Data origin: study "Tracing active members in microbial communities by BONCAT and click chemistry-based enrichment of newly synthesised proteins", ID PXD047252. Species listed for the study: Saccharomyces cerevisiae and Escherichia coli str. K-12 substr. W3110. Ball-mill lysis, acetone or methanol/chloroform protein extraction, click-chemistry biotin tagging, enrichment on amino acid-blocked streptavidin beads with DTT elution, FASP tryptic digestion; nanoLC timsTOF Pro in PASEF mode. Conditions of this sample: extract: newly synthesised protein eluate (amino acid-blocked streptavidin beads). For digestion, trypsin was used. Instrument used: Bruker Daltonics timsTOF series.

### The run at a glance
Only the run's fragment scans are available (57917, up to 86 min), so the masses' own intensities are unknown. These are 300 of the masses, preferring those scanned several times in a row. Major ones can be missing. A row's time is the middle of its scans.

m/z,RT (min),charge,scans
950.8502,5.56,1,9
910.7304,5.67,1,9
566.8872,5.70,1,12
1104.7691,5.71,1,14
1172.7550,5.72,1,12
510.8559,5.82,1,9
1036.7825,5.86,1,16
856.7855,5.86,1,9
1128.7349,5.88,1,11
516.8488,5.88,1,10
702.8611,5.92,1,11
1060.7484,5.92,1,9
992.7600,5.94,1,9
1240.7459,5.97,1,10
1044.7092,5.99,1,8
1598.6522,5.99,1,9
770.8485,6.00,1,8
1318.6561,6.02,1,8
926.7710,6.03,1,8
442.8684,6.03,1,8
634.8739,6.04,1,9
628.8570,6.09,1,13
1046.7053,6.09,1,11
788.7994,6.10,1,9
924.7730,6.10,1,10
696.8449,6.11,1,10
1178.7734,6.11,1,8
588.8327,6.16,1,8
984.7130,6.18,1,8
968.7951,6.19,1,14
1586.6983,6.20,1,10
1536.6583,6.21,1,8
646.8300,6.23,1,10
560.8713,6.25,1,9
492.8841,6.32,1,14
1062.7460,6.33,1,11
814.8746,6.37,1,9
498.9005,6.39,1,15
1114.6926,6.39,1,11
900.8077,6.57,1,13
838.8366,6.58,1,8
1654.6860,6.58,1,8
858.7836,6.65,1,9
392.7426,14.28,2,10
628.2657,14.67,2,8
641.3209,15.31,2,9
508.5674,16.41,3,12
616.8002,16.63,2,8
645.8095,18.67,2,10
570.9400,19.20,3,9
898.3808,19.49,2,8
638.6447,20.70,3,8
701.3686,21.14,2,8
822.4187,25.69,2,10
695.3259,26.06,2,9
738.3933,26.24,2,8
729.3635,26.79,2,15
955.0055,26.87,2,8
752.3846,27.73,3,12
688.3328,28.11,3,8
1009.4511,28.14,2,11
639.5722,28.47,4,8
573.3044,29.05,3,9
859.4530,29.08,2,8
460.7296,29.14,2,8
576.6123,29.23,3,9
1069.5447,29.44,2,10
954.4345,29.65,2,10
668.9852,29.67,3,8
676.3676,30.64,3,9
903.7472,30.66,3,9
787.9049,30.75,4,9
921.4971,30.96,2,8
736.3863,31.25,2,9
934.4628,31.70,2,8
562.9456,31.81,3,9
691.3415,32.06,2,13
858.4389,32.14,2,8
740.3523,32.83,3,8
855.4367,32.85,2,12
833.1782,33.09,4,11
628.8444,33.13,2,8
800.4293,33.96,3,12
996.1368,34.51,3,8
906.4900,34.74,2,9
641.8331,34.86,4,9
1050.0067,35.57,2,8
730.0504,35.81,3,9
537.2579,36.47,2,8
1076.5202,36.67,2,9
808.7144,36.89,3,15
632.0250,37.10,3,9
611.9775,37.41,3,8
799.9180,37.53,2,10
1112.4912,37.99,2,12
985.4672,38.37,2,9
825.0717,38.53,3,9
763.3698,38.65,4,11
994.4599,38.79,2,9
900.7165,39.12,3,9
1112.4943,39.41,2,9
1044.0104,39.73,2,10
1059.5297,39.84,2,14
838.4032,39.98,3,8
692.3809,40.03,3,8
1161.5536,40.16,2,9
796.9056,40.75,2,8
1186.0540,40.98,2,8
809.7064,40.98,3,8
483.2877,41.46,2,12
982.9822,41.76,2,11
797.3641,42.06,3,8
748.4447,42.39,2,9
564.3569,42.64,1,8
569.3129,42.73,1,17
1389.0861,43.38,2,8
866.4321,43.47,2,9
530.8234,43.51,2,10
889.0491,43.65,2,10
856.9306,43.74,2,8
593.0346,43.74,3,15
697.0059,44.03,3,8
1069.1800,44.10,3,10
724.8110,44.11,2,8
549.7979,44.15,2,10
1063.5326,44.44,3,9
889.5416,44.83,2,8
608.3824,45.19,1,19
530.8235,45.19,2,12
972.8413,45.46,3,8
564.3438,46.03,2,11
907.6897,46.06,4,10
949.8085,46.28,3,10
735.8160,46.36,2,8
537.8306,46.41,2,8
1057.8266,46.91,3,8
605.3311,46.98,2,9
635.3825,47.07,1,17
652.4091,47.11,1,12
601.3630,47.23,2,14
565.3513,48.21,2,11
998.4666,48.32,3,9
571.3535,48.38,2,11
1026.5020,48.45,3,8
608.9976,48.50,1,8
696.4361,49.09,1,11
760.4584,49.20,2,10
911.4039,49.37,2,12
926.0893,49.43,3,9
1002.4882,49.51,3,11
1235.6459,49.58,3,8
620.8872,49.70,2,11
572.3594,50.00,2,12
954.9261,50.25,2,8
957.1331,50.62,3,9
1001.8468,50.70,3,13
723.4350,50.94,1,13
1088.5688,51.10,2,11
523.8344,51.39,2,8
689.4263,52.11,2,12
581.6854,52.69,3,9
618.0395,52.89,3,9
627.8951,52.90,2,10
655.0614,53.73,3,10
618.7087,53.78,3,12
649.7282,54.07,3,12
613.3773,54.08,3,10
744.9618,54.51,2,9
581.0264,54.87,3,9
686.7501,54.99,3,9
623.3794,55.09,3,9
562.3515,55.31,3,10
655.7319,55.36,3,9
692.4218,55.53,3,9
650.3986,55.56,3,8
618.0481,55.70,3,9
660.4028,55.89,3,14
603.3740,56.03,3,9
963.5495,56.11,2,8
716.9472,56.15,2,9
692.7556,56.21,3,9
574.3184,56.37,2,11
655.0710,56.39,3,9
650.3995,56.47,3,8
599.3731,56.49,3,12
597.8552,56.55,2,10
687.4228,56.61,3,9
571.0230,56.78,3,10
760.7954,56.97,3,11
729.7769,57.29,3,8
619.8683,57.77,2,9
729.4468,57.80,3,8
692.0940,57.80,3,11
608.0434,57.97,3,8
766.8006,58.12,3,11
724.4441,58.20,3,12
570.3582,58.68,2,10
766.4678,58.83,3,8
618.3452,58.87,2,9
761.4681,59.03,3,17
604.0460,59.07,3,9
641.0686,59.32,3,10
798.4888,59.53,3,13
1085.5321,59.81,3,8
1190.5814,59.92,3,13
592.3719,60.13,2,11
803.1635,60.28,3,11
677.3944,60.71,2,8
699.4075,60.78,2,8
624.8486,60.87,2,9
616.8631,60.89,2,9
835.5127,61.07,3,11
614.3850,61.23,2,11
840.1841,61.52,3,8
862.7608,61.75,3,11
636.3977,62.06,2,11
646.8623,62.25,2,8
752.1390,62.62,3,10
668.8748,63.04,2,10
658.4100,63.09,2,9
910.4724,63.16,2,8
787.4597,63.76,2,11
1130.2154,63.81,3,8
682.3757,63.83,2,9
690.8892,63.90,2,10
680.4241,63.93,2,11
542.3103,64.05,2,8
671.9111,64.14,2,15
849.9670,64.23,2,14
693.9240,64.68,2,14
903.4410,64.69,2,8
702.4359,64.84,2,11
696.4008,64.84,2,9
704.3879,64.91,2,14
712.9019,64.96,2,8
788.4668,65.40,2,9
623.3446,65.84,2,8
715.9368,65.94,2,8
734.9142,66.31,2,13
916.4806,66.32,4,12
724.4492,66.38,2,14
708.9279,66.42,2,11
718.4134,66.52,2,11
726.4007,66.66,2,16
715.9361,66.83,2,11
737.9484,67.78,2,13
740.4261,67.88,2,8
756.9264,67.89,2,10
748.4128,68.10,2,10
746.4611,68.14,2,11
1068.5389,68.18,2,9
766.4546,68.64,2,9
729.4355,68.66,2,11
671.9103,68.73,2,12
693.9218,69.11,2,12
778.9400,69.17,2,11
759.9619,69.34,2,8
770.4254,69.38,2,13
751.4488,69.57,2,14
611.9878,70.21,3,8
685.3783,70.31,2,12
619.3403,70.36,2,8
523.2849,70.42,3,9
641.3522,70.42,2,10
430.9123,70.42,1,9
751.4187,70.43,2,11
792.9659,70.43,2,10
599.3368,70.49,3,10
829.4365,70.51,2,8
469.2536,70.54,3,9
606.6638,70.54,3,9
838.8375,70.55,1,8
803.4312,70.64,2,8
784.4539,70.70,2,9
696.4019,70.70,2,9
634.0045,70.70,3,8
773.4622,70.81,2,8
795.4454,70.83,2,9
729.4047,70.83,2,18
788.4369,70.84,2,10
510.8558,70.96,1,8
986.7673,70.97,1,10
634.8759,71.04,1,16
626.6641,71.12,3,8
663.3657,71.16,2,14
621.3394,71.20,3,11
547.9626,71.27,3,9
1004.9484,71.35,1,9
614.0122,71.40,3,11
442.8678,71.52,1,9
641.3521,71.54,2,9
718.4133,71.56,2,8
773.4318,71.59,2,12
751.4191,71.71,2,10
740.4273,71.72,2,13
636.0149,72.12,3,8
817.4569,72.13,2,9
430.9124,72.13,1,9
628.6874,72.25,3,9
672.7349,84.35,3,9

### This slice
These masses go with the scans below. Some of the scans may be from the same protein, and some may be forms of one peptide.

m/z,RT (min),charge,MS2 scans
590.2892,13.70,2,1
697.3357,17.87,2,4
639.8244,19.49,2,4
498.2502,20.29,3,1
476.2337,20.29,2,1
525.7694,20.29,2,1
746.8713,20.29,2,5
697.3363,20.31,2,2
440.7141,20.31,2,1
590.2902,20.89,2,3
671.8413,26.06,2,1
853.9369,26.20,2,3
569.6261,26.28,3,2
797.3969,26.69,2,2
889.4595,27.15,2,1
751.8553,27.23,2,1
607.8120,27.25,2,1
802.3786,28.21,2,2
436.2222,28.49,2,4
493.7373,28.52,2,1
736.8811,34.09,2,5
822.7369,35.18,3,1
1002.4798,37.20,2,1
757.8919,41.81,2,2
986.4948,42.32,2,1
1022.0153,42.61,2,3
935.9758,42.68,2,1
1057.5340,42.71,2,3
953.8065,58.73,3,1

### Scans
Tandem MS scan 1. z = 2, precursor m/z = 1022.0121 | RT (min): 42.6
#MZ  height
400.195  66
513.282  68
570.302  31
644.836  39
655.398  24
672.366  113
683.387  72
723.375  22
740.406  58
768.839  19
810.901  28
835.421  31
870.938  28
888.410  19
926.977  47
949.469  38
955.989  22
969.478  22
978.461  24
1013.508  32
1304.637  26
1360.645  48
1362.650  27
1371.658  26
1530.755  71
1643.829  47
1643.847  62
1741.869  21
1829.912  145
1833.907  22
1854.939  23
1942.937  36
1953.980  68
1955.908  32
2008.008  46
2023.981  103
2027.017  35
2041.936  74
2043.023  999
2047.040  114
Suggested sequence: VNWLGLGPQENYPDRLTA
Match probability: 0.99
Explained peaks: 672.366 (y(6)); 835.421 (y(7)); 949.469 (y(8)); 1360.645 (y(12)); 1530.755 (y(14)); 1643.847 (y(15)); 1829.912 (y(16)); 400.195 (b(3)); 513.282 (b(4)); 570.302 (b(5)); 683.387 (b(6)); 740.406 (b(7)); 1371.658 (b(12)); 926.977 (b(16)++); 1953.980 (b(17)); 723.375 (b(7)-NH3); 1013.508 (precursor-NH3++); 2043.023 (precursor)

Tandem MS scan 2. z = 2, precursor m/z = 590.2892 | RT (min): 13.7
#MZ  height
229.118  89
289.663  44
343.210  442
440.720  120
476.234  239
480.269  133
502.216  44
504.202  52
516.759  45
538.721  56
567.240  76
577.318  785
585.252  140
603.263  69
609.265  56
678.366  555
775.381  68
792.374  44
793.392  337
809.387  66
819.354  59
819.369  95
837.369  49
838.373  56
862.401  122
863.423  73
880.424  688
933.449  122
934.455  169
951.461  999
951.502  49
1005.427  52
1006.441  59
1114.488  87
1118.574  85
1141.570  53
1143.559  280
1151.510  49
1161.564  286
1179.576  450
Suggested sequence: EVASDTPHPAR
Match probability: 0.99
Explained peaks: 343.210 (y(3)); 480.269 (y(4)); 577.318 (y(5)); 678.366 (y(6)); 793.392 (y(7)); 880.424 (y(8)); 440.720 (y(8)++); 951.461 (y(9)); 476.234 (y(9)++); 229.118 (b(2)); 502.216 (b(5)); 603.263 (b(6)); 837.369 (b(8)); 775.381 (y(7)-H2O); 933.449 (y(9)-H2O); 516.759 (y(10)-H2O++); 585.252 (b(6)-H2O); 819.369 (b(8)-H2O); 1179.576 (precursor)

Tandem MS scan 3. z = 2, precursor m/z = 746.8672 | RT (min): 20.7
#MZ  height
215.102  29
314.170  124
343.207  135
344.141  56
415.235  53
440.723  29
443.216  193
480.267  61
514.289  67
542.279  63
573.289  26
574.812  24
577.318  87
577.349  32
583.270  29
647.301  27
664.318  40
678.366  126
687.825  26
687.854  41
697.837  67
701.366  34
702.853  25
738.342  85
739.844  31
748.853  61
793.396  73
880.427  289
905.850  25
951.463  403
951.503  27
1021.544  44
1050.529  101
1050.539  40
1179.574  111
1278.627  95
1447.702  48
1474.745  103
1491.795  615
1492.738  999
Compared with scan 2, the neutral mass is about 313.16 Da heavier. The peaks in common include scan 2's y(3), y(4), y(5), y(6), y(7), y(8), y(8)++ and y(9). Shifted by that mass: that scan's b(2) to 542.279 (b(5) here).
Suggested sequence: VDVEVASDTPHPAR
Match probability: 0.99
Explained peaks: 343.207 (y(3)); 480.267 (y(4)); 577.318 (y(5)); 678.366 (y(6)); 793.396 (y(7)); 880.427 (y(8)); 440.723 (y(8)++); 951.463 (y(9)); 1050.529 (y(10)); 1179.574 (y(11)); 1278.627 (y(12)); 215.102 (b(2)); 314.170 (b(3)); 443.216 (b(4)); 542.279 (b(5)); 514.289 (a(5)); 1492.738 (precursor)

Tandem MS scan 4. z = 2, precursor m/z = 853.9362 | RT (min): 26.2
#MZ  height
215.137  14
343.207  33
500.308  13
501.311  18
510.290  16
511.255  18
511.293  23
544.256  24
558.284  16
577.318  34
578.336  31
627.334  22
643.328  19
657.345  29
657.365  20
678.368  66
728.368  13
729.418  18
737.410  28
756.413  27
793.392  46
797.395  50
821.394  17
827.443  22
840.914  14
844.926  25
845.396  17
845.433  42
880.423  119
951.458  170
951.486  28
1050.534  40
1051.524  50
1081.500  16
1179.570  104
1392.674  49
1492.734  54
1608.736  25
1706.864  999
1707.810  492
Compared with scan 3, this peptide measures about 214.14 Da heavier. Shared peaks include that scan's y(3), y(5), y(6), y(7), y(8), y(9), y(10) and y(11). Shifted by that mass: scan 3's b(4) to 657.345 (b(6) here), b(5) to 756.413 (b(7) here), y(12) to 1492.734 (y(14) here).
Suggested sequence: ITVDVEVASDTPHPAR
Match probability: 0.99
Explained peaks: 343.207 (y(3)); 577.318 (y(5)); 678.368 (y(6)); 793.392 (y(7)); 880.423 (y(8)); 951.458 (y(9)); 1050.534 (y(10)); 1179.570 (y(11)); 1492.734 (y(14)); 797.395 (y(15)++); 215.137 (b(2)); 657.345 (b(6)); 756.413 (b(7)); 827.443 (b(8)); 510.290 (b(5)-H2O); 844.926 (precursor-H2O++); 845.433 (precursor-NH3++); 1706.864 (precursor)

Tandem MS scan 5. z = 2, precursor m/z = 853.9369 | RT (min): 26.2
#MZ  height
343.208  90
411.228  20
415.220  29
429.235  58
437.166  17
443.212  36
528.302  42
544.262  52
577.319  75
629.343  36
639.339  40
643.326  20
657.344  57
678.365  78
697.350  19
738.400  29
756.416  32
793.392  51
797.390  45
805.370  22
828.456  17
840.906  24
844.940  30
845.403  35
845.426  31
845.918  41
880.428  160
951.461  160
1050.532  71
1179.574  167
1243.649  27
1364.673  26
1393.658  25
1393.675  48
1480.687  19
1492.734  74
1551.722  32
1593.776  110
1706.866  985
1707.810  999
The same precursor as scan 4 and at about the same time. Shared peaks include that scan's y(6), y(7), y(8), y(9), y(10), y(11), y(14) and y(15)++.
Suggested sequence: ITVDVEVASDTPHPAR
Match probability: 0.99
Explained peaks: 343.208 (y(3)); 577.319 (y(5)); 678.365 (y(6)); 793.392 (y(7)); 880.428 (y(8)); 951.461 (y(9)); 1050.532 (y(10)); 1179.574 (y(11)); 1393.675 (y(13)); 1492.734 (y(14)); 1593.776 (y(15)); 797.390 (y(15)++); 429.235 (b(4)); 528.302 (b(5)); 657.344 (b(6)); 756.416 (b(7)); 1364.673 (b(13)); 411.228 (b(4)-H2O); 639.339 (b(6)-H2O); 738.400 (b(7)-H2O); 844.940 (precursor-H2O++); 845.426 (precursor-NH3++); 1706.866 (precursor); 415.220 (int. TVDV); 443.212 (int. VDVE)

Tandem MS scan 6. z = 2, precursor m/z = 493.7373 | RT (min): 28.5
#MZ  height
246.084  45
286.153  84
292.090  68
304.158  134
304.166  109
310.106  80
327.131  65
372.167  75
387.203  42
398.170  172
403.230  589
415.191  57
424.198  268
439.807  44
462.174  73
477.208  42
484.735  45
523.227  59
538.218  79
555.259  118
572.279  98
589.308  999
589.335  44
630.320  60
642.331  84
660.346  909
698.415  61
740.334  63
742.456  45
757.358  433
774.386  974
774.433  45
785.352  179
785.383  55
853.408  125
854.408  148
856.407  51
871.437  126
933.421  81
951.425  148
Suggested sequence: DPNAWVER
Match probability: 0.99
Explained peaks: 304.158 (y(2)); 403.230 (y(3)); 589.308 (y(4)); 660.346 (y(5)); 774.386 (y(6)); 871.437 (y(7)); 327.131 (b(3)); 398.170 (b(4)); 286.153 (y(2)-H2O); 572.279 (y(4)-NH3); 642.331 (y(5)-H2O); 757.358 (y(6)-NH3); 854.408 (y(7)-NH3); 310.106 (b(3)-NH3); 484.735 (precursor-H2O++); 372.167 (int. NAW)

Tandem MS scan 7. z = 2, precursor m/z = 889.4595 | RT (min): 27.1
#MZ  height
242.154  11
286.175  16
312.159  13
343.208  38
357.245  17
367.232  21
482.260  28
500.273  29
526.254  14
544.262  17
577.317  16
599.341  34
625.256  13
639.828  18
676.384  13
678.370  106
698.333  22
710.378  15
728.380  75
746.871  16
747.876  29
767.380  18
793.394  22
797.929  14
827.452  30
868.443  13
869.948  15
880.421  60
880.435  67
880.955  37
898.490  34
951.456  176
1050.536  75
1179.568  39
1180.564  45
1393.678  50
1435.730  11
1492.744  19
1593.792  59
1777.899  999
Compared with scan 5, the neutral mass is about 71.05 Da heavier. Shared peaks include scan 5's y(7), y(8), y(9), y(10), y(11), y(13), y(14) and y(15). Shifted by that mass: scan 5's b(4) to 500.273 (b(5) here), b(5) to 599.341 (b(6) here), b(6) to 728.380 (b(7) here), b(7) to 827.452 (b(8) here), b(13) to 1435.730 (b(14) here).
Suggested sequence: AITVDVEVASDTPHPAR
Match probability: 0.99
Explained peaks: 343.208 (y(3)); 577.317 (y(5)); 678.370 (y(6)); 793.394 (y(7)); 880.421 (y(8)); 951.456 (y(9)); 1050.536 (y(10)); 1179.568 (y(11)); 639.828 (y(12)++); 1393.678 (y(13)); 1492.744 (y(14)); 746.871 (y(14)++); 1593.792 (y(15)); 286.175 (b(3)); 500.273 (b(5)); 599.341 (b(6)); 728.380 (b(7)); 827.452 (b(8)); 898.490 (b(9)); 1435.730 (b(14)); 367.232 (b(4)-H2O); 482.260 (b(5)-H2O); 710.378 (b(7)-H2O); 880.435 (precursor-H2O++); 880.955 (precursor-NH3++); 1777.899 (precursor); 1180.564 (y(11) M+1)

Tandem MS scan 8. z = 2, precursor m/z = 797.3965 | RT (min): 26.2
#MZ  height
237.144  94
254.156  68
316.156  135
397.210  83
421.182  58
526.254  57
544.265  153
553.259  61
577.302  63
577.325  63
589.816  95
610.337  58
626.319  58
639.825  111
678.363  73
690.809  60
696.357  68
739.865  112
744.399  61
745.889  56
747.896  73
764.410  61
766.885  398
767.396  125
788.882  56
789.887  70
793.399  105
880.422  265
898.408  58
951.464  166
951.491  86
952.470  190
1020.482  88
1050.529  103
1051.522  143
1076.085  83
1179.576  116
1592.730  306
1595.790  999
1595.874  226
Against scan 3, the neutral mass is about 101.06 Da heavier. Recurring here: scan 3's y(5), y(6), y(7), y(8), y(9), y(10) and y(11). Moved by the same mass: scan 3's b(2) to 316.156 (b(3) here), b(4) to 544.265 (b(5) here).
Suggested sequence: TVDVEVASDTPHPAR
Match probability: 0.99
Explained peaks: 577.325 (y(5)); 678.363 (y(6)); 793.399 (y(7)); 880.422 (y(8)); 951.464 (y(9)); 1050.529 (y(10)); 1179.576 (y(11)); 639.825 (y(12)++); 316.156 (b(3)); 544.265 (b(5)); 397.210 (b(4)-H2O); 526.254 (b(5)-H2O); 696.357 (b(7)-H2O); 898.408 (b(9)-H2O); 788.882 (precursor-NH3++); 952.470 (y(9) M+1)

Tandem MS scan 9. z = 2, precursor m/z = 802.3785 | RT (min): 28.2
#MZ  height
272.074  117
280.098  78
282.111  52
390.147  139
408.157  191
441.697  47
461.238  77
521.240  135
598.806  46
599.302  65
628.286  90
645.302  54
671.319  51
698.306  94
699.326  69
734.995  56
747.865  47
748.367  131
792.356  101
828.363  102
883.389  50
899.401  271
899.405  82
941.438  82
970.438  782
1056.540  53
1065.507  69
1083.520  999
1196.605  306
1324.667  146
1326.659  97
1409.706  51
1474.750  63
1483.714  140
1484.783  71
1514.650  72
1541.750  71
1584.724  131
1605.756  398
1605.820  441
Suggested sequence: AAGHYQAEAALLQC[+57.0215]T
Match probability: 0.99
Explained peaks: 280.098 (y(2)); 408.157 (y(3)); 521.240 (y(4)); 628.286 (b(6)); 699.326 (b(7)); 828.363 (b(8)); 899.401 (b(9)); 970.438 (b(10)); 1083.520 (b(11)); 1196.605 (b(12)); 598.806 (b(12)++); 1324.667 (b(13)); 390.147 (y(3)-H2O); 441.697 (b(9)-NH3++); 1065.507 (b(11)-H2O); 599.302 (b(12)++ M+1)

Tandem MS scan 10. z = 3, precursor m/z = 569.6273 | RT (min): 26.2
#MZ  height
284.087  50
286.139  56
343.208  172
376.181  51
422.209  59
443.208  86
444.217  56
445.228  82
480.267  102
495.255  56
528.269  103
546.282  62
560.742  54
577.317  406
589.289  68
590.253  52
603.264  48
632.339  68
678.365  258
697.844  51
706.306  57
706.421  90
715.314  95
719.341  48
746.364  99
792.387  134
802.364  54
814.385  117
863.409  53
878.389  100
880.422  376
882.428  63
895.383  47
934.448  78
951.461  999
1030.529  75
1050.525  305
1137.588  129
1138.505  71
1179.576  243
Same neutral mass as scan 5, in a different charge state and at about the same time. Shared peaks include scan 5's y(3), y(5), y(6), y(8), y(9), y(10) and y(11).
Suggested sequence: ITVDVEVASDTPHPAR
Match probability: 0.99
Explained peaks: 343.208 (y(3)); 480.267 (y(4)); 577.317 (y(5)); 678.365 (y(6)); 880.422 (y(8)); 951.461 (y(9)); 1050.525 (y(10)); 1179.576 (y(11)); 863.409 (y(8)-NH3)

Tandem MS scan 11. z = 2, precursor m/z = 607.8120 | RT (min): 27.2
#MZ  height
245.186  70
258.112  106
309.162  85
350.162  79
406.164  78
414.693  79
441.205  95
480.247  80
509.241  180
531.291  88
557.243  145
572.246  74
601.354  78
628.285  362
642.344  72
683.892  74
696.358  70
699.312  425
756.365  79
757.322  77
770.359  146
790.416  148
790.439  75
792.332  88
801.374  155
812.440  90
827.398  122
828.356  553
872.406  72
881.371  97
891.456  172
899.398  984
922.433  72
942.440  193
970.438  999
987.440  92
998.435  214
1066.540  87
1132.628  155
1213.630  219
Against scan 9, this peptide measures about 389.13 Da lighter. Recurring here: scan 9's b(6), b(7), b(8), b(9) and b(10).
Suggested sequence: AAGHYQAEAALL
Match probability: 0.65
Competing matches: anything else (prob. 0.35)
Explained peaks: 245.186 (y(2)); 628.285 (b(6)); 699.312 (b(7)); 350.162 (b(7)++); 828.356 (b(8)); 414.693 (b(8)++); 899.398 (b(9)); 970.438 (b(10)); 406.164 (b(8)-NH3++); 441.205 (b(9)-H2O++); 942.440 (a(10))

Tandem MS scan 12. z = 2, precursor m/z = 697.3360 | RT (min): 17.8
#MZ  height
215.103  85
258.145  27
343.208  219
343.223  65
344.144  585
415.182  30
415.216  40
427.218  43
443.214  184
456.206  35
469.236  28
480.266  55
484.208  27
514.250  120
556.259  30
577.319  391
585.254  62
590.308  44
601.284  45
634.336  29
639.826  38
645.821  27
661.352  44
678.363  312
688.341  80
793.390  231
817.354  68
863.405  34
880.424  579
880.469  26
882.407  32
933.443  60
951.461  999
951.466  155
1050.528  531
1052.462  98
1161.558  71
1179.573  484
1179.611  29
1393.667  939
Relative to scan 3, this peptide measures about 99.06 Da lighter. Recurring here: that scan's y(4), y(5), y(6), y(7), y(8), y(9), y(10) and y(11). Shifted by that mass: that scan's b(3) to 215.103 (b(2) here), b(4) to 344.144 (b(3) here), b(5) to 443.214 (b(4) here).
Suggested sequence: DVEVASDTPHPAR
Match probability: 0.99
Explained peaks: 343.208 (y(3)); 480.266 (y(4)); 577.319 (y(5)); 678.363 (y(6)); 793.390 (y(7)); 880.424 (y(8)); 951.466 (y(9)); 1050.528 (y(10)); 1179.573 (y(11)); 639.826 (y(12)++); 215.103 (b(2)); 344.144 (b(3)); 443.214 (b(4)); 514.250 (b(5)); 601.284 (b(6)); 817.354 (b(8)); 863.405 (y(8)-NH3); 933.443 (y(9)-H2O); 1161.558 (y(11)-H2O); 415.216 (a(4)); 688.341 (precursor-H2O++); 1393.667 (precursor); 258.145 (int. VAS)

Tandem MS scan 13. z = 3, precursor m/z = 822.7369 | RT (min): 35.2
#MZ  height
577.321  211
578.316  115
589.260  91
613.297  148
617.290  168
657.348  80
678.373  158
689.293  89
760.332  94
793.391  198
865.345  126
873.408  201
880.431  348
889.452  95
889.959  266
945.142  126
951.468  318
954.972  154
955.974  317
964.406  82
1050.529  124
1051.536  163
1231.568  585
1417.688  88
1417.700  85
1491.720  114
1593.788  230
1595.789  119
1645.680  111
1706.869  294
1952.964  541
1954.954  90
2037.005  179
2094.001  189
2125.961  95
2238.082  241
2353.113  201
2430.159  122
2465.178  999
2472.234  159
Against scan 7, the neutral mass is about 688.28 Da heavier. Recurring here: that scan's y(5), y(6), y(7), y(8), y(9), y(10) and y(15).
Suggested sequence: IDGSGQMAITVDVEVASDTPHPAR
Match probability: 0.99
Explained peaks: 577.321 (y(5)); 678.373 (y(6)); 793.391 (y(7)); 880.431 (y(8)); 951.468 (y(9)); 1050.529 (y(10)); 1593.788 (y(15)); 1706.869 (y(16)); 889.452 (y(17)++); 954.972 (y(18)++); 2037.005 (y(19)); 2094.001 (y(20)); 2238.082 (y(22)); 2353.113 (y(23)); 689.293 (b(7)); 760.332 (b(8)); 873.408 (b(9)); 1051.536 (y(10) M+1)

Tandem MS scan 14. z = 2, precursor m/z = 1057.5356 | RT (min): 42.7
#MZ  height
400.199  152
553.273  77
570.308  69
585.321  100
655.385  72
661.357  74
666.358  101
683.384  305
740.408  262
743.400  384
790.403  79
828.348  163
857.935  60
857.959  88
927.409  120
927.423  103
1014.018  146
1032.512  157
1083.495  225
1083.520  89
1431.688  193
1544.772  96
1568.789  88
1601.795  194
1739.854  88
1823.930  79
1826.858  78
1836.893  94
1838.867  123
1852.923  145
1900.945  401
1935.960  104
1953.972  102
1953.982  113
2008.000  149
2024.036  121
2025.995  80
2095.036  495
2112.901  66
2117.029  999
Relative to scan 1, the neutral mass is about 71.05 Da heavier. The peaks in common include scan 1's b(3), b(5), b(6), b(7) and b(17). Moved by the same mass: scan 1's y(6) to 743.400 (y(7) here), y(12) to 1431.688 (y(13) here), y(14) to 1601.795 (y(15) here), y(16) to 1900.945 (y(17) here).
Suggested sequence: VNWLGLGPQENYPDRLTAA
Match probability: 0.99
Explained peaks: 743.400 (y(7)); 1431.688 (y(13)); 1544.772 (y(14)); 1601.795 (y(15)); 857.935 (y(16)++); 1900.945 (y(17)); 400.199 (b(3)); 570.308 (b(5)); 683.384 (b(6)); 740.408 (b(7)); 1739.854 (b(15)); 1852.923 (b(16)); 1953.982 (b(17)); 553.273 (b(5)-NH3); 666.358 (b(6)-NH3); 1935.960 (b(17)-H2O); 2008.000 (b(18)-NH3)

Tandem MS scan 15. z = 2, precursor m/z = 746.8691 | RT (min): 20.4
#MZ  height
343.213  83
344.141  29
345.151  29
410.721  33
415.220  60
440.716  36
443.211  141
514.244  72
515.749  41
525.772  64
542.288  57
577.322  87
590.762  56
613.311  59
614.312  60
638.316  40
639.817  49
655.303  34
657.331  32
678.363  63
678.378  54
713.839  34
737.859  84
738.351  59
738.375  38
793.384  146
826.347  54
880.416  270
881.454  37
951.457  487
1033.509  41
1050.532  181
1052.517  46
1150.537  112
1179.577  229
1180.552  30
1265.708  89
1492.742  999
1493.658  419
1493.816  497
Same precursor as scan 3 and at about the same time. Recurring here: scan 3's y(5), y(6), y(7), y(8), y(8)++, y(9), y(10) and y(11).
Suggested sequence: VDVEVASDTPHPAR
Match probability: 0.99
Explained peaks: 343.213 (y(3)); 577.322 (y(5)); 678.363 (y(6)); 793.384 (y(7)); 880.416 (y(8)); 440.716 (y(8)++); 951.457 (y(9)); 1050.532 (y(10)); 525.772 (y(10)++); 1179.577 (y(11)); 639.817 (y(12)++); 443.211 (b(4)); 542.288 (b(5)); 613.311 (b(6)); 1150.537 (b(11)); 1033.509 (y(10)-NH3); 415.220 (a(4)); 737.859 (precursor-H2O++); 738.351 (precursor-NH3++); 1492.742 (precursor); 344.141 (int. DVE)

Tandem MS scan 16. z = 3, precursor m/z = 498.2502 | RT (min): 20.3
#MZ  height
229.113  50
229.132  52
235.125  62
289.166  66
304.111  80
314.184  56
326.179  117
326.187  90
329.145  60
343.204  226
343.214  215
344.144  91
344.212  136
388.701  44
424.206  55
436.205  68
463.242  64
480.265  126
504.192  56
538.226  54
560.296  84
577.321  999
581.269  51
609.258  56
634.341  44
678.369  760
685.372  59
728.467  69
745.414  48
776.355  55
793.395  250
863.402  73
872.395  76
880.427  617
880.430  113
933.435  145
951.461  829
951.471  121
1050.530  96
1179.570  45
Same neutral mass as scan 15, at another charge and at about the same time. Recurring here: that scan's y(3), y(5), y(6), y(7), y(8), y(9), y(10) and y(11).
Suggested sequence: VDVEVASDTPHPAR
Match probability: 0.99
Explained peaks: 343.204 (y(3)); 480.265 (y(4)); 577.321 (y(5)); 289.166 (y(5)++); 678.369 (y(6)); 793.395 (y(7)); 880.427 (y(8)); 951.461 (y(9)); 1050.530 (y(10)); 1179.570 (y(11)); 229.132 (y(2)-NH3); 326.179 (y(3)-NH3); 463.242 (y(4)-NH3); 560.296 (y(5)-NH3); 863.402 (y(8)-NH3); 304.111 (int. SDT); 344.144 (int. DVE)

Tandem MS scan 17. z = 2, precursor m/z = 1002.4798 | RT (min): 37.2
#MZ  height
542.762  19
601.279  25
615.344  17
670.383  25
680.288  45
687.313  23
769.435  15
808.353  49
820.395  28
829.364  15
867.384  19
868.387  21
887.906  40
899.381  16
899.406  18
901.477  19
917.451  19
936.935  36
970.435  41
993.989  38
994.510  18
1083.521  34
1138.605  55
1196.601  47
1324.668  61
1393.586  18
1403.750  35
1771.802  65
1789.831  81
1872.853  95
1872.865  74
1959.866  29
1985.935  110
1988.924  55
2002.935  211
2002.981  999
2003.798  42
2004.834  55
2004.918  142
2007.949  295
Against scan 9, this peptide measures about 400.20 Da heavier. The peaks in common include scan 9's b(9), b(10), b(11), b(12) and b(13). Moved by the same mass: scan 9's y(2) to 680.288 (y(6) here), y(3) to 808.353 (y(7) here).
Suggested sequence: AAGHYQAEAALLQC[+57.0215]TADTL
Match probability: 0.90
Explained peaks: 680.288 (y(6)); 808.353 (y(7)); 899.406 (b(9)); 970.435 (b(10)); 1083.521 (b(11)); 1196.601 (b(12)); 1324.668 (b(13)); 1771.802 (b(17)); 1872.853 (b(18)); 936.935 (b(18)++); 820.395 (b(16)-NH3++)

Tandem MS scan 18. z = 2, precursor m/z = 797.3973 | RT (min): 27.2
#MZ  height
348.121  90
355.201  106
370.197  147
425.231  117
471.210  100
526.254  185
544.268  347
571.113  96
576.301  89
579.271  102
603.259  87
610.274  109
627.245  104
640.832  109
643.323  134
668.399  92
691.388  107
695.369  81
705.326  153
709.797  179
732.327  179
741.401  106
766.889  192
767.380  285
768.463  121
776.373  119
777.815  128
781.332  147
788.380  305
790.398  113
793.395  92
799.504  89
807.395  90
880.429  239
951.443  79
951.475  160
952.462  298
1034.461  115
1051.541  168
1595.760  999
The same precursor as scan 8. Shared peaks include that scan's b(5), y(7), y(8) and y(9).
Suggested sequence: TVDVEVASDTPHPAR
Match probability: 0.80
Competing matches: anything else (prob. 0.20)
Explained peaks: 793.395 (y(7)); 880.429 (y(8)); 951.475 (y(9)); 544.268 (b(5)); 643.323 (b(6)); 776.373 (y(7)-NH3); 526.254 (b(5)-H2O); 788.380 (precursor-H2O++)

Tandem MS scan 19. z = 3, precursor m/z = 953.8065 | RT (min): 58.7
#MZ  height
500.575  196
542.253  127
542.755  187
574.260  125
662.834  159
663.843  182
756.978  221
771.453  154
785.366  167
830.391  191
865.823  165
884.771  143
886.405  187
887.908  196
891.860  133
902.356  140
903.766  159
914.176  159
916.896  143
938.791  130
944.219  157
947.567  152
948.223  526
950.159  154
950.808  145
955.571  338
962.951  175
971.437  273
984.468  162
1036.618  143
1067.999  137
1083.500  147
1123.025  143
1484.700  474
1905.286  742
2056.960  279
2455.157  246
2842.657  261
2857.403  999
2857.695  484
Suggested sequence: AAGHYQAEAALLQC[+57.0215]TADTLADAVLITTA
Match probability: 0.60
Competing matches: anything else (prob. 0.40)
Explained peaks: 1083.500 (b(11)); 542.253 (b(11)++); 662.834 (b(13)++); 1484.700 (b(14)); 886.405 (b(17)++); 2056.960 (b(20)); 2455.157 (b(24)); 984.468 (b(19)-H2O++)

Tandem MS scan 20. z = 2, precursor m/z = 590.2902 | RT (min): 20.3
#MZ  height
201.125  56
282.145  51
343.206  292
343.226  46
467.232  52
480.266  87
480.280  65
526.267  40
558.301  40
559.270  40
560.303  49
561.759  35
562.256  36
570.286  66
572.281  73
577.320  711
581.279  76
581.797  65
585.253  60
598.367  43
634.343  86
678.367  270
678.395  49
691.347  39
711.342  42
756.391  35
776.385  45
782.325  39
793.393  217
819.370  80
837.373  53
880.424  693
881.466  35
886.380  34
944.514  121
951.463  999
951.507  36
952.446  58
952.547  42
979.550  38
The same precursor as scan 2, but 7 min later. The peaks in common include scan 2's b(8), y(3), y(4), y(5), y(6), y(7), y(8) and y(9).
Suggested sequence: EVASDTPHPAR
Match probability: 0.99
Explained peaks: 343.206 (y(3)); 480.266 (y(4)); 577.320 (y(5)); 678.367 (y(6)); 793.393 (y(7)); 880.424 (y(8)); 951.463 (y(9)); 837.373 (b(8)); 467.232 (y(9)-H2O++); 282.145 (b(3)-H2O); 585.253 (b(6)-H2O); 201.125 (a(2)); 581.279 (precursor-H2O++)

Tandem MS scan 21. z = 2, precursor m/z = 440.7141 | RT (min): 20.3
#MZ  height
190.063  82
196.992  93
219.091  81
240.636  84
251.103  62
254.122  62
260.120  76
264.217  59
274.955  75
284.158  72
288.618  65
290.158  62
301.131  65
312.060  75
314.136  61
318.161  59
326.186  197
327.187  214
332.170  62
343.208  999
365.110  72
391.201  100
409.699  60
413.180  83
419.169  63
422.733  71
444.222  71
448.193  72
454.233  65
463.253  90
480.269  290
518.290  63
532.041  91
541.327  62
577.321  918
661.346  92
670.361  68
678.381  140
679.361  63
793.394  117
Against scan 2, the neutral mass is about 299.15 Da lighter. The peaks in common include scan 2's y(3), y(4), y(5), y(6) and y(7).
Suggested sequence: SDTPHPAR
Match probability: 0.99
Explained peaks: 343.208 (y(3)); 480.269 (y(4)); 240.636 (y(4)++); 577.321 (y(5)); 678.381 (y(6)); 793.394 (y(7)); 326.186 (y(3)-NH3); 661.346 (y(6)-NH3); 314.136 (int. DTP); 332.170 (int. PHP)

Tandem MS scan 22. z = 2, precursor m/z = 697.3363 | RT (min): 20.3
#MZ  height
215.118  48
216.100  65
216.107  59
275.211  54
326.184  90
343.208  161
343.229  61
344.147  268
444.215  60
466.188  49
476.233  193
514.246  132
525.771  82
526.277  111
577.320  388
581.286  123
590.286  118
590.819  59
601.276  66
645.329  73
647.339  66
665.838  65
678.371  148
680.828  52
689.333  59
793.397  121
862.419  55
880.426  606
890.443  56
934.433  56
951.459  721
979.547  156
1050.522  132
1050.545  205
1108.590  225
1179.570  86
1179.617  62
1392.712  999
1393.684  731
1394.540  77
The same precursor as scan 12, but 2 min later. The peaks in common include scan 12's y(3), y(5), y(6), y(7), y(8), y(9), y(10) and y(11).
Suggested sequence: DVEVASDTPHPAR
Match probability: 0.99
Explained peaks: 343.208 (y(3)); 577.320 (y(5)); 678.371 (y(6)); 793.397 (y(7)); 880.426 (y(8)); 951.459 (y(9)); 476.233 (y(9)++); 1050.522 (y(10)); 525.771 (y(10)++); 1179.570 (y(11)); 590.286 (y(11)++); 344.147 (b(3)); 514.246 (b(5)); 601.276 (b(6)); 326.184 (y(3)-NH3); 862.419 (y(8)-H2O); 934.433 (y(9)-NH3); 581.286 (y(11)-H2O++)

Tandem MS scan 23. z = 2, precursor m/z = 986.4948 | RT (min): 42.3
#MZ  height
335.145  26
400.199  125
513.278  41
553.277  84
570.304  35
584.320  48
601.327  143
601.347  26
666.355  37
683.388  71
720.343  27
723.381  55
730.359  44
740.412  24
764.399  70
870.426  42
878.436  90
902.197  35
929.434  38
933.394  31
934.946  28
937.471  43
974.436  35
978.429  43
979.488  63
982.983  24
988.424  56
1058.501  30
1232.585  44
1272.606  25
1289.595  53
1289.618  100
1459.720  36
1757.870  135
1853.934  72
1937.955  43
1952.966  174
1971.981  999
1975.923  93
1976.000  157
Relative to scan 1, this peptide measures about 71.03 Da lighter. Shared peaks include that scan's b(3), b(4), b(5), b(6) and b(7). Moved by the same mass: scan 1's y(6) to 601.327 (y(5) here), y(7) to 764.399 (y(6) here), y(8) to 878.436 (y(7) here), y(12) to 1289.618 (y(11) here), y(14) to 1459.720 (y(13) here).
Suggested sequence: VNWLGLGPQENYPDRLT
Match probability: 0.98
Explained peaks: 601.327 (y(5)); 764.399 (y(6)); 878.436 (y(7)); 1232.585 (y(10)); 1289.618 (y(11)); 1459.720 (y(13)); 730.359 (y(13)++); 400.199 (b(3)); 513.278 (b(4)); 570.304 (b(5)); 683.388 (b(6)); 740.412 (b(7)); 870.426 (b(15)++); 1272.606 (y(11)-NH3); 553.277 (b(5)-NH3); 666.355 (b(6)-NH3); 723.381 (b(7)-NH3)

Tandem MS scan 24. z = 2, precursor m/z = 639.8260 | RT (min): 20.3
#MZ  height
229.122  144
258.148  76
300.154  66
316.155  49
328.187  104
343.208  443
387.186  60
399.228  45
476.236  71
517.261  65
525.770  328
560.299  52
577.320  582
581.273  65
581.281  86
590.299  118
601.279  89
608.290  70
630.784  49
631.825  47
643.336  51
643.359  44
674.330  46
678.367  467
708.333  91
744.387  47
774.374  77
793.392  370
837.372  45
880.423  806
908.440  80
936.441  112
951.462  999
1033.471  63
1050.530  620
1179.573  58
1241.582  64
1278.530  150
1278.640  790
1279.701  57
Relative to scan 20, this peptide measures about 99.07 Da heavier. Recurring here: that scan's y(3), y(5), y(6), y(7), y(8) and y(9). Moved by the same mass: that scan's b(8) to 936.441 (b(9) here).
Suggested sequence: VEVASDTPHPAR
Match probability: 0.99
Explained peaks: 343.208 (y(3)); 577.320 (y(5)); 678.367 (y(6)); 793.392 (y(7)); 880.423 (y(8)); 951.462 (y(9)); 476.236 (y(9)++); 1050.530 (y(10)); 525.770 (y(10)++); 1179.573 (y(11)); 590.299 (y(11)++); 229.122 (b(2)); 328.187 (b(3)); 399.228 (b(4)); 601.279 (b(6)); 936.441 (b(9)); 560.299 (y(5)-NH3); 581.281 (y(11)-H2O++); 1278.640 (precursor); 300.154 (int. EVA); 387.186 (int. EVAS)

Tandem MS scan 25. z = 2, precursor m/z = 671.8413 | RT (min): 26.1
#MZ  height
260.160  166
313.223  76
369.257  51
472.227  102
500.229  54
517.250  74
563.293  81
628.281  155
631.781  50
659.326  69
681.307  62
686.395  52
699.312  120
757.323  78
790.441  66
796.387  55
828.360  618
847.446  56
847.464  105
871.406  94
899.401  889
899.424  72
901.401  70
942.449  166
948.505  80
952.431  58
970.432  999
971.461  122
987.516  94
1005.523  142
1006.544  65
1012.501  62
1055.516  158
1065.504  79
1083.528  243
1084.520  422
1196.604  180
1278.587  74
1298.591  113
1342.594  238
Relative to scan 9, this peptide measures about 261.07 Da lighter. Shared peaks include scan 9's b(6), b(7), b(8), b(9), b(10), b(11) and b(12). Shifted by that mass: scan 9's y(4) to 260.160 (y(2) here).
Suggested sequence: AAGHYQAEAALLQ
Match probability: 0.99
Explained peaks: 260.160 (y(2)); 500.229 (b(5)); 628.281 (b(6)); 699.312 (b(7)); 828.360 (b(8)); 899.401 (b(9)); 970.432 (b(10)); 1083.528 (b(11)); 1196.604 (b(12)); 563.293 (y(10)-H2O++); 681.307 (b(7)-H2O); 952.431 (b(10)-H2O); 1065.504 (b(11)-H2O); 472.227 (a(5)); 871.406 (a(9))

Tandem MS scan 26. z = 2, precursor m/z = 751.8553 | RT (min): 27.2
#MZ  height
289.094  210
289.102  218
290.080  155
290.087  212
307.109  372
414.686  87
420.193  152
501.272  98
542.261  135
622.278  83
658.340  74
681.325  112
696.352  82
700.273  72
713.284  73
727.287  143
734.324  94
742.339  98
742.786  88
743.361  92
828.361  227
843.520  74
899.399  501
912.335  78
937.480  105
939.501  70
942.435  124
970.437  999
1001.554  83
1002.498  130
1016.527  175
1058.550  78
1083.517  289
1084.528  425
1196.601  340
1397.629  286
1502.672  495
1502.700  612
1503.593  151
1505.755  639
Against scan 9, the neutral mass is about 101.05 Da lighter. The peaks in common include that scan's b(8), b(9), b(10), b(11) and b(12). Moved by the same mass: scan 9's y(3) to 307.109 (y(2) here), y(4) to 420.193 (y(3) here).
Suggested sequence: AAGHYQAEAALLQC[+57.0215]
Match probability: 0.90
Explained peaks: 307.109 (y(2)); 420.193 (y(3)); 828.361 (b(8)); 414.686 (b(8)++); 899.399 (b(9)); 970.437 (b(10)); 1083.517 (b(11)); 542.261 (b(11)++); 1196.601 (b(12)); 289.094 (y(2)-H2O); 290.080 (y(2)-NH3); 942.435 (a(10)); 1502.700 (precursor)

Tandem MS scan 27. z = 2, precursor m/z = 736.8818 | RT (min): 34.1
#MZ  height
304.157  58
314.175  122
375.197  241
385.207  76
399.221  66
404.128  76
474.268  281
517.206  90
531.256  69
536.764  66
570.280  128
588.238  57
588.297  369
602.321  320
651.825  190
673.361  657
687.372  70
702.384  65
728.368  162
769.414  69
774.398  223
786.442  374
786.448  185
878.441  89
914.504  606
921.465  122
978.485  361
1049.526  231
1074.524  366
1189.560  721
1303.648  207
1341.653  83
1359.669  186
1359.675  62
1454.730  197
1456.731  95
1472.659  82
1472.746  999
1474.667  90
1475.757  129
Suggested sequence: IGLN[+0.9840]C[+57.0215]QLAQVAER
Match probability: 0.99
Explained peaks: 304.157 (y(2)); 375.197 (y(3)); 474.268 (y(4)); 602.321 (y(5)); 673.361 (y(6)); 786.448 (y(7)); 914.504 (y(8)); 1074.524 (y(9)); 1189.560 (y(10)); 651.825 (y(11)++); 1359.669 (y(12)); 399.221 (b(4)); 769.414 (y(7)-NH3); 385.207 (y(7)-NH3++); 1341.653 (y(12)-H2O); 728.368 (precursor-NH3++); 1472.746 (precursor); 517.206 (int. LN[+0.9840]C[+57.0215]Q)

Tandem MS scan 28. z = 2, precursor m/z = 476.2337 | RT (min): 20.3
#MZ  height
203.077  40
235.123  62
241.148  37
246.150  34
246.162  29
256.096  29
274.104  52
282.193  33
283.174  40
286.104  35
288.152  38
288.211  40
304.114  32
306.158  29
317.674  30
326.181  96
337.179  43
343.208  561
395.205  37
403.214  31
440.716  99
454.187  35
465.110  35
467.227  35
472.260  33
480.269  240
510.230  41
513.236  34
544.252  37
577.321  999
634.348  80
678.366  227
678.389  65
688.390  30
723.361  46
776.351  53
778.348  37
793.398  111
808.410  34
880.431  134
Against scan 21, the neutral mass is about 71.04 Da heavier. Shared peaks include scan 21's y(3), y(4), y(5), y(6) and y(7).
Suggested sequence: ASDTPHPAR
Match probability: 0.99
Explained peaks: 343.208 (y(3)); 480.269 (y(4)); 577.321 (y(5)); 678.366 (y(6)); 793.398 (y(7)); 880.431 (y(8)); 440.716 (y(8)++); 274.104 (b(3)); 326.181 (y(3)-NH3); 256.096 (b(3)-H2O); 454.187 (b(5)-H2O); 467.227 (precursor-H2O++); 286.104 (int. SDT-H2O); 304.114 (int. SDT); 306.158 (int. HPA)

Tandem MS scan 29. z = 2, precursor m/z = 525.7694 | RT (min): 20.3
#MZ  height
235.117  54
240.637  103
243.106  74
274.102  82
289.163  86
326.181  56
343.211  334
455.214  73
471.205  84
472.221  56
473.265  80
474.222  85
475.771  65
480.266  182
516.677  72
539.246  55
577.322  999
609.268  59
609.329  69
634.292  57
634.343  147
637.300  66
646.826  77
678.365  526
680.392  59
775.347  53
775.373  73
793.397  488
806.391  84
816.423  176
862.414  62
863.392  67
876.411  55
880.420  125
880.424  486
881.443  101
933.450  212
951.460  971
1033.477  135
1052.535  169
Compared with scan 28, this peptide measures about 99.07 Da heavier. Shared peaks include that scan's y(3), y(4), y(5), y(6), y(7) and y(8).
Suggested sequence: VASDTPHPAR
Match probability: 0.99
Explained peaks: 343.211 (y(3)); 480.266 (y(4)); 577.322 (y(5)); 289.163 (y(5)++); 678.365 (y(6)); 793.397 (y(7)); 880.424 (y(8)); 951.460 (y(9)); 474.222 (b(5)); 876.411 (b(9)); 326.181 (y(3)-NH3); 775.373 (y(7)-H2O); 862.414 (y(8)-H2O); 863.392 (y(8)-NH3); 933.450 (y(9)-H2O); 235.117 (int. PH); 274.102 (int. ASD)

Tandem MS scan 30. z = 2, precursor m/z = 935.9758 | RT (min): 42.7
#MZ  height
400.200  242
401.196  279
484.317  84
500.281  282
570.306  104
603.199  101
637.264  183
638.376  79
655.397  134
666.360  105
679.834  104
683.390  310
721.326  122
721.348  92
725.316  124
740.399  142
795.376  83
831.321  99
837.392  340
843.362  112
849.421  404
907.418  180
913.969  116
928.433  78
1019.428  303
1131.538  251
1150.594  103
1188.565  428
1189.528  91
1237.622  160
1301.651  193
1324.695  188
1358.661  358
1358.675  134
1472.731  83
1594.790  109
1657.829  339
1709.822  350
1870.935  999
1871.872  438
Relative to scan 23, this peptide measures about 101.04 Da lighter. The peaks in common include scan 23's b(3), b(5), b(6) and b(7). Moved by the same mass, divided by the ion's charge: that scan's y(5) to 500.281 (y(4) here), y(10) to 1131.538 (y(9) here), y(11) to 1188.565 (y(10) here), y(13) to 1358.675 (y(12) here), y(13)++ to 679.834 (y(12)++ here).
Suggested sequence: VNWLGLGPQENYPDRL
Match probability: 0.90
Explained peaks: 500.281 (y(4)); 1131.538 (y(9)); 1188.565 (y(10)); 1301.651 (y(11)); 1358.675 (y(12)); 679.834 (y(12)++); 1657.829 (y(14)); 400.200 (b(3)); 570.306 (b(5)); 683.390 (b(6)); 740.399 (b(7)); 666.360 (b(6)-NH3); 655.397 (a(6)); 1870.935 (precursor)

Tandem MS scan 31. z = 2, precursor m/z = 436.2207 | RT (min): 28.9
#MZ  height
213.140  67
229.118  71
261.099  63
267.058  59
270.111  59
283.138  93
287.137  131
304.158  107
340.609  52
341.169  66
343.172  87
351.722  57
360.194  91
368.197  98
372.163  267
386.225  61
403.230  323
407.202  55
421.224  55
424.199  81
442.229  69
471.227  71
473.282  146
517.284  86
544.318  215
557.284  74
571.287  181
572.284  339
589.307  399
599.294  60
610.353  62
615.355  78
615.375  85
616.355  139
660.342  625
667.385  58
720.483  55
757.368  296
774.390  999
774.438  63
Compared with scan 6, this peptide measures about 115.03 Da lighter. The peaks in common include scan 6's y(2), y(3), y(4), y(5) and y(6). Moved by the same mass: scan 6's b(4) to 283.138 (b(3) here).
Suggested sequence: PNAWVER
Match probability: 0.99
Explained peaks: 304.158 (y(2)); 403.230 (y(3)); 589.307 (y(4)); 660.342 (y(5)); 774.390 (y(6)); 283.138 (b(3)); 287.137 (y(2)-NH3); 571.287 (y(4)-H2O); 572.284 (y(4)-NH3); 757.368 (y(6)-NH3); 229.118 (int. VE); 372.163 (int. NAW)

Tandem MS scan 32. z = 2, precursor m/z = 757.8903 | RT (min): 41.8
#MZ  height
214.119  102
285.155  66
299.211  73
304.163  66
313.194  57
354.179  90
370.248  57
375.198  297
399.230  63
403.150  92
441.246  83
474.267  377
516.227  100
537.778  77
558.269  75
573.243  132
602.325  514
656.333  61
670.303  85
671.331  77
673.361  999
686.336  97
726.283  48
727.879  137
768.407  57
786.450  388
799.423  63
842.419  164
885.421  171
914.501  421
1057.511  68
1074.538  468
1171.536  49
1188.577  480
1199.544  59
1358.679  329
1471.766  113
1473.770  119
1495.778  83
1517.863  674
Against scan 27, this peptide measures about 42.02 Da heavier. Shared peaks include scan 27's y(2), y(3), y(4), y(5), y(6), y(7), y(8) and y(9). Moved by the same mass: that scan's b(4) to 441.246.
Suggested sequence: [+43.0058]-IGLNC[+57.0215]QLAQVAER
Match probability: 0.85
Competing matches: anything else (prob. 0.15)
Explained peaks: 304.163 (y(2)); 375.198 (y(3)); 474.267 (y(4)); 602.325 (y(5)); 673.361 (y(6)); 786.450 (y(7)); 914.501 (y(8)); 1074.538 (y(9)); 537.778 (y(9)++); 1188.577 (y(10)); 1358.679 (y(12)); 214.119 (b(2)); 441.246 (b(4)); 842.419 (b(7)); 656.333 (y(6)-NH3); 1057.511 (y(9)-NH3); 671.331 (y(12)-NH3++); 299.211 (a(3)); 285.155 (int. GLN); 516.227 (int. LNC[+57.0215]Q)

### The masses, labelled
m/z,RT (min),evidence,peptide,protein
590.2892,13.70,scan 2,EVASDTPHPAR,lacZ
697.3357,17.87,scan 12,DVEVASDTPHPAR,lacZ
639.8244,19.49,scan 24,VEVASDTPHPAR,lacZ
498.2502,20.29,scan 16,VDVEVASDTPHPAR,lacZ
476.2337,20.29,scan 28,ASDTPHPAR,lacZ
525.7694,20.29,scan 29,VASDTPHPAR,lacZ
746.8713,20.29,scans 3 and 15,VDVEVASDTPHPAR,lacZ
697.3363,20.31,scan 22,DVEVASDTPHPAR,lacZ
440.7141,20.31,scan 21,SDTPHPAR,lacZ
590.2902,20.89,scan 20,EVASDTPHPAR,lacZ
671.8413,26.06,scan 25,AAGHYQAEAALLQ,lacZ
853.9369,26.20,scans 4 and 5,ITVDVEVASDTPHPAR,lacZ
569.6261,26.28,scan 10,ITVDVEVASDTPHPAR,lacZ
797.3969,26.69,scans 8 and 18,TVDVEVASDTPHPAR,lacZ
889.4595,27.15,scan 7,AITVDVEVASDTPHPAR,lacZ
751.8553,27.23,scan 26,AAGHYQAEAALLQC[+57.0215],lacZ
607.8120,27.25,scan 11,AAGHYQAEAALL (uncertain),"lacZ, if the peptide is right"
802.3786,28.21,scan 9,AAGHYQAEAALLQC[+57.0215]T,lacZ
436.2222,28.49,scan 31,PNAWVER,lacZ
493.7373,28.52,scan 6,DPNAWVER,lacZ
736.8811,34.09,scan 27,IGLN[+0.9840]C[+57.0215]QLAQVAER,lacZ
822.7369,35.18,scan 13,IDGSGQMAITVDVEVASDTPHPAR,lacZ
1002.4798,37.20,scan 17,AAGHYQAEAALLQC[+57.0215]TADTL,lacZ
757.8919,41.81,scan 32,[+43.0058]-IGLNC[+57.0215]QLAQVAER,lacZ
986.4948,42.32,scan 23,VNWLGLGPQENYPDRLT,lacZ
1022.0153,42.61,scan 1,VNWLGLGPQENYPDRLTA,lacZ
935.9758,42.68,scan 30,VNWLGLGPQENYPDRL,lacZ
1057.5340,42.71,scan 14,VNWLGLGPQENYPDRLTAA,lacZ
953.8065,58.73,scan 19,AAGHYQAEAALLQC[+57.0215]TADTLADAVLITTA (uncertain),"lacZ, if the peptide is right"

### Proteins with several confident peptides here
- Scans 1, 2, 3, 4, 5, 6, 7, 8, 9, 10, 12, 13, 14, 15, 16, 17, 20, 21, 22, 23, 24, 25, 26, 27, 28, 29, 30, 31 and 32: 22 peptides of Beta-galactosidase (lacZ, P00722). These scans cover residues 803-810, 813-831 and 859-914 of its 1024 residues. Scans 11, 18 and 19 may belong here too.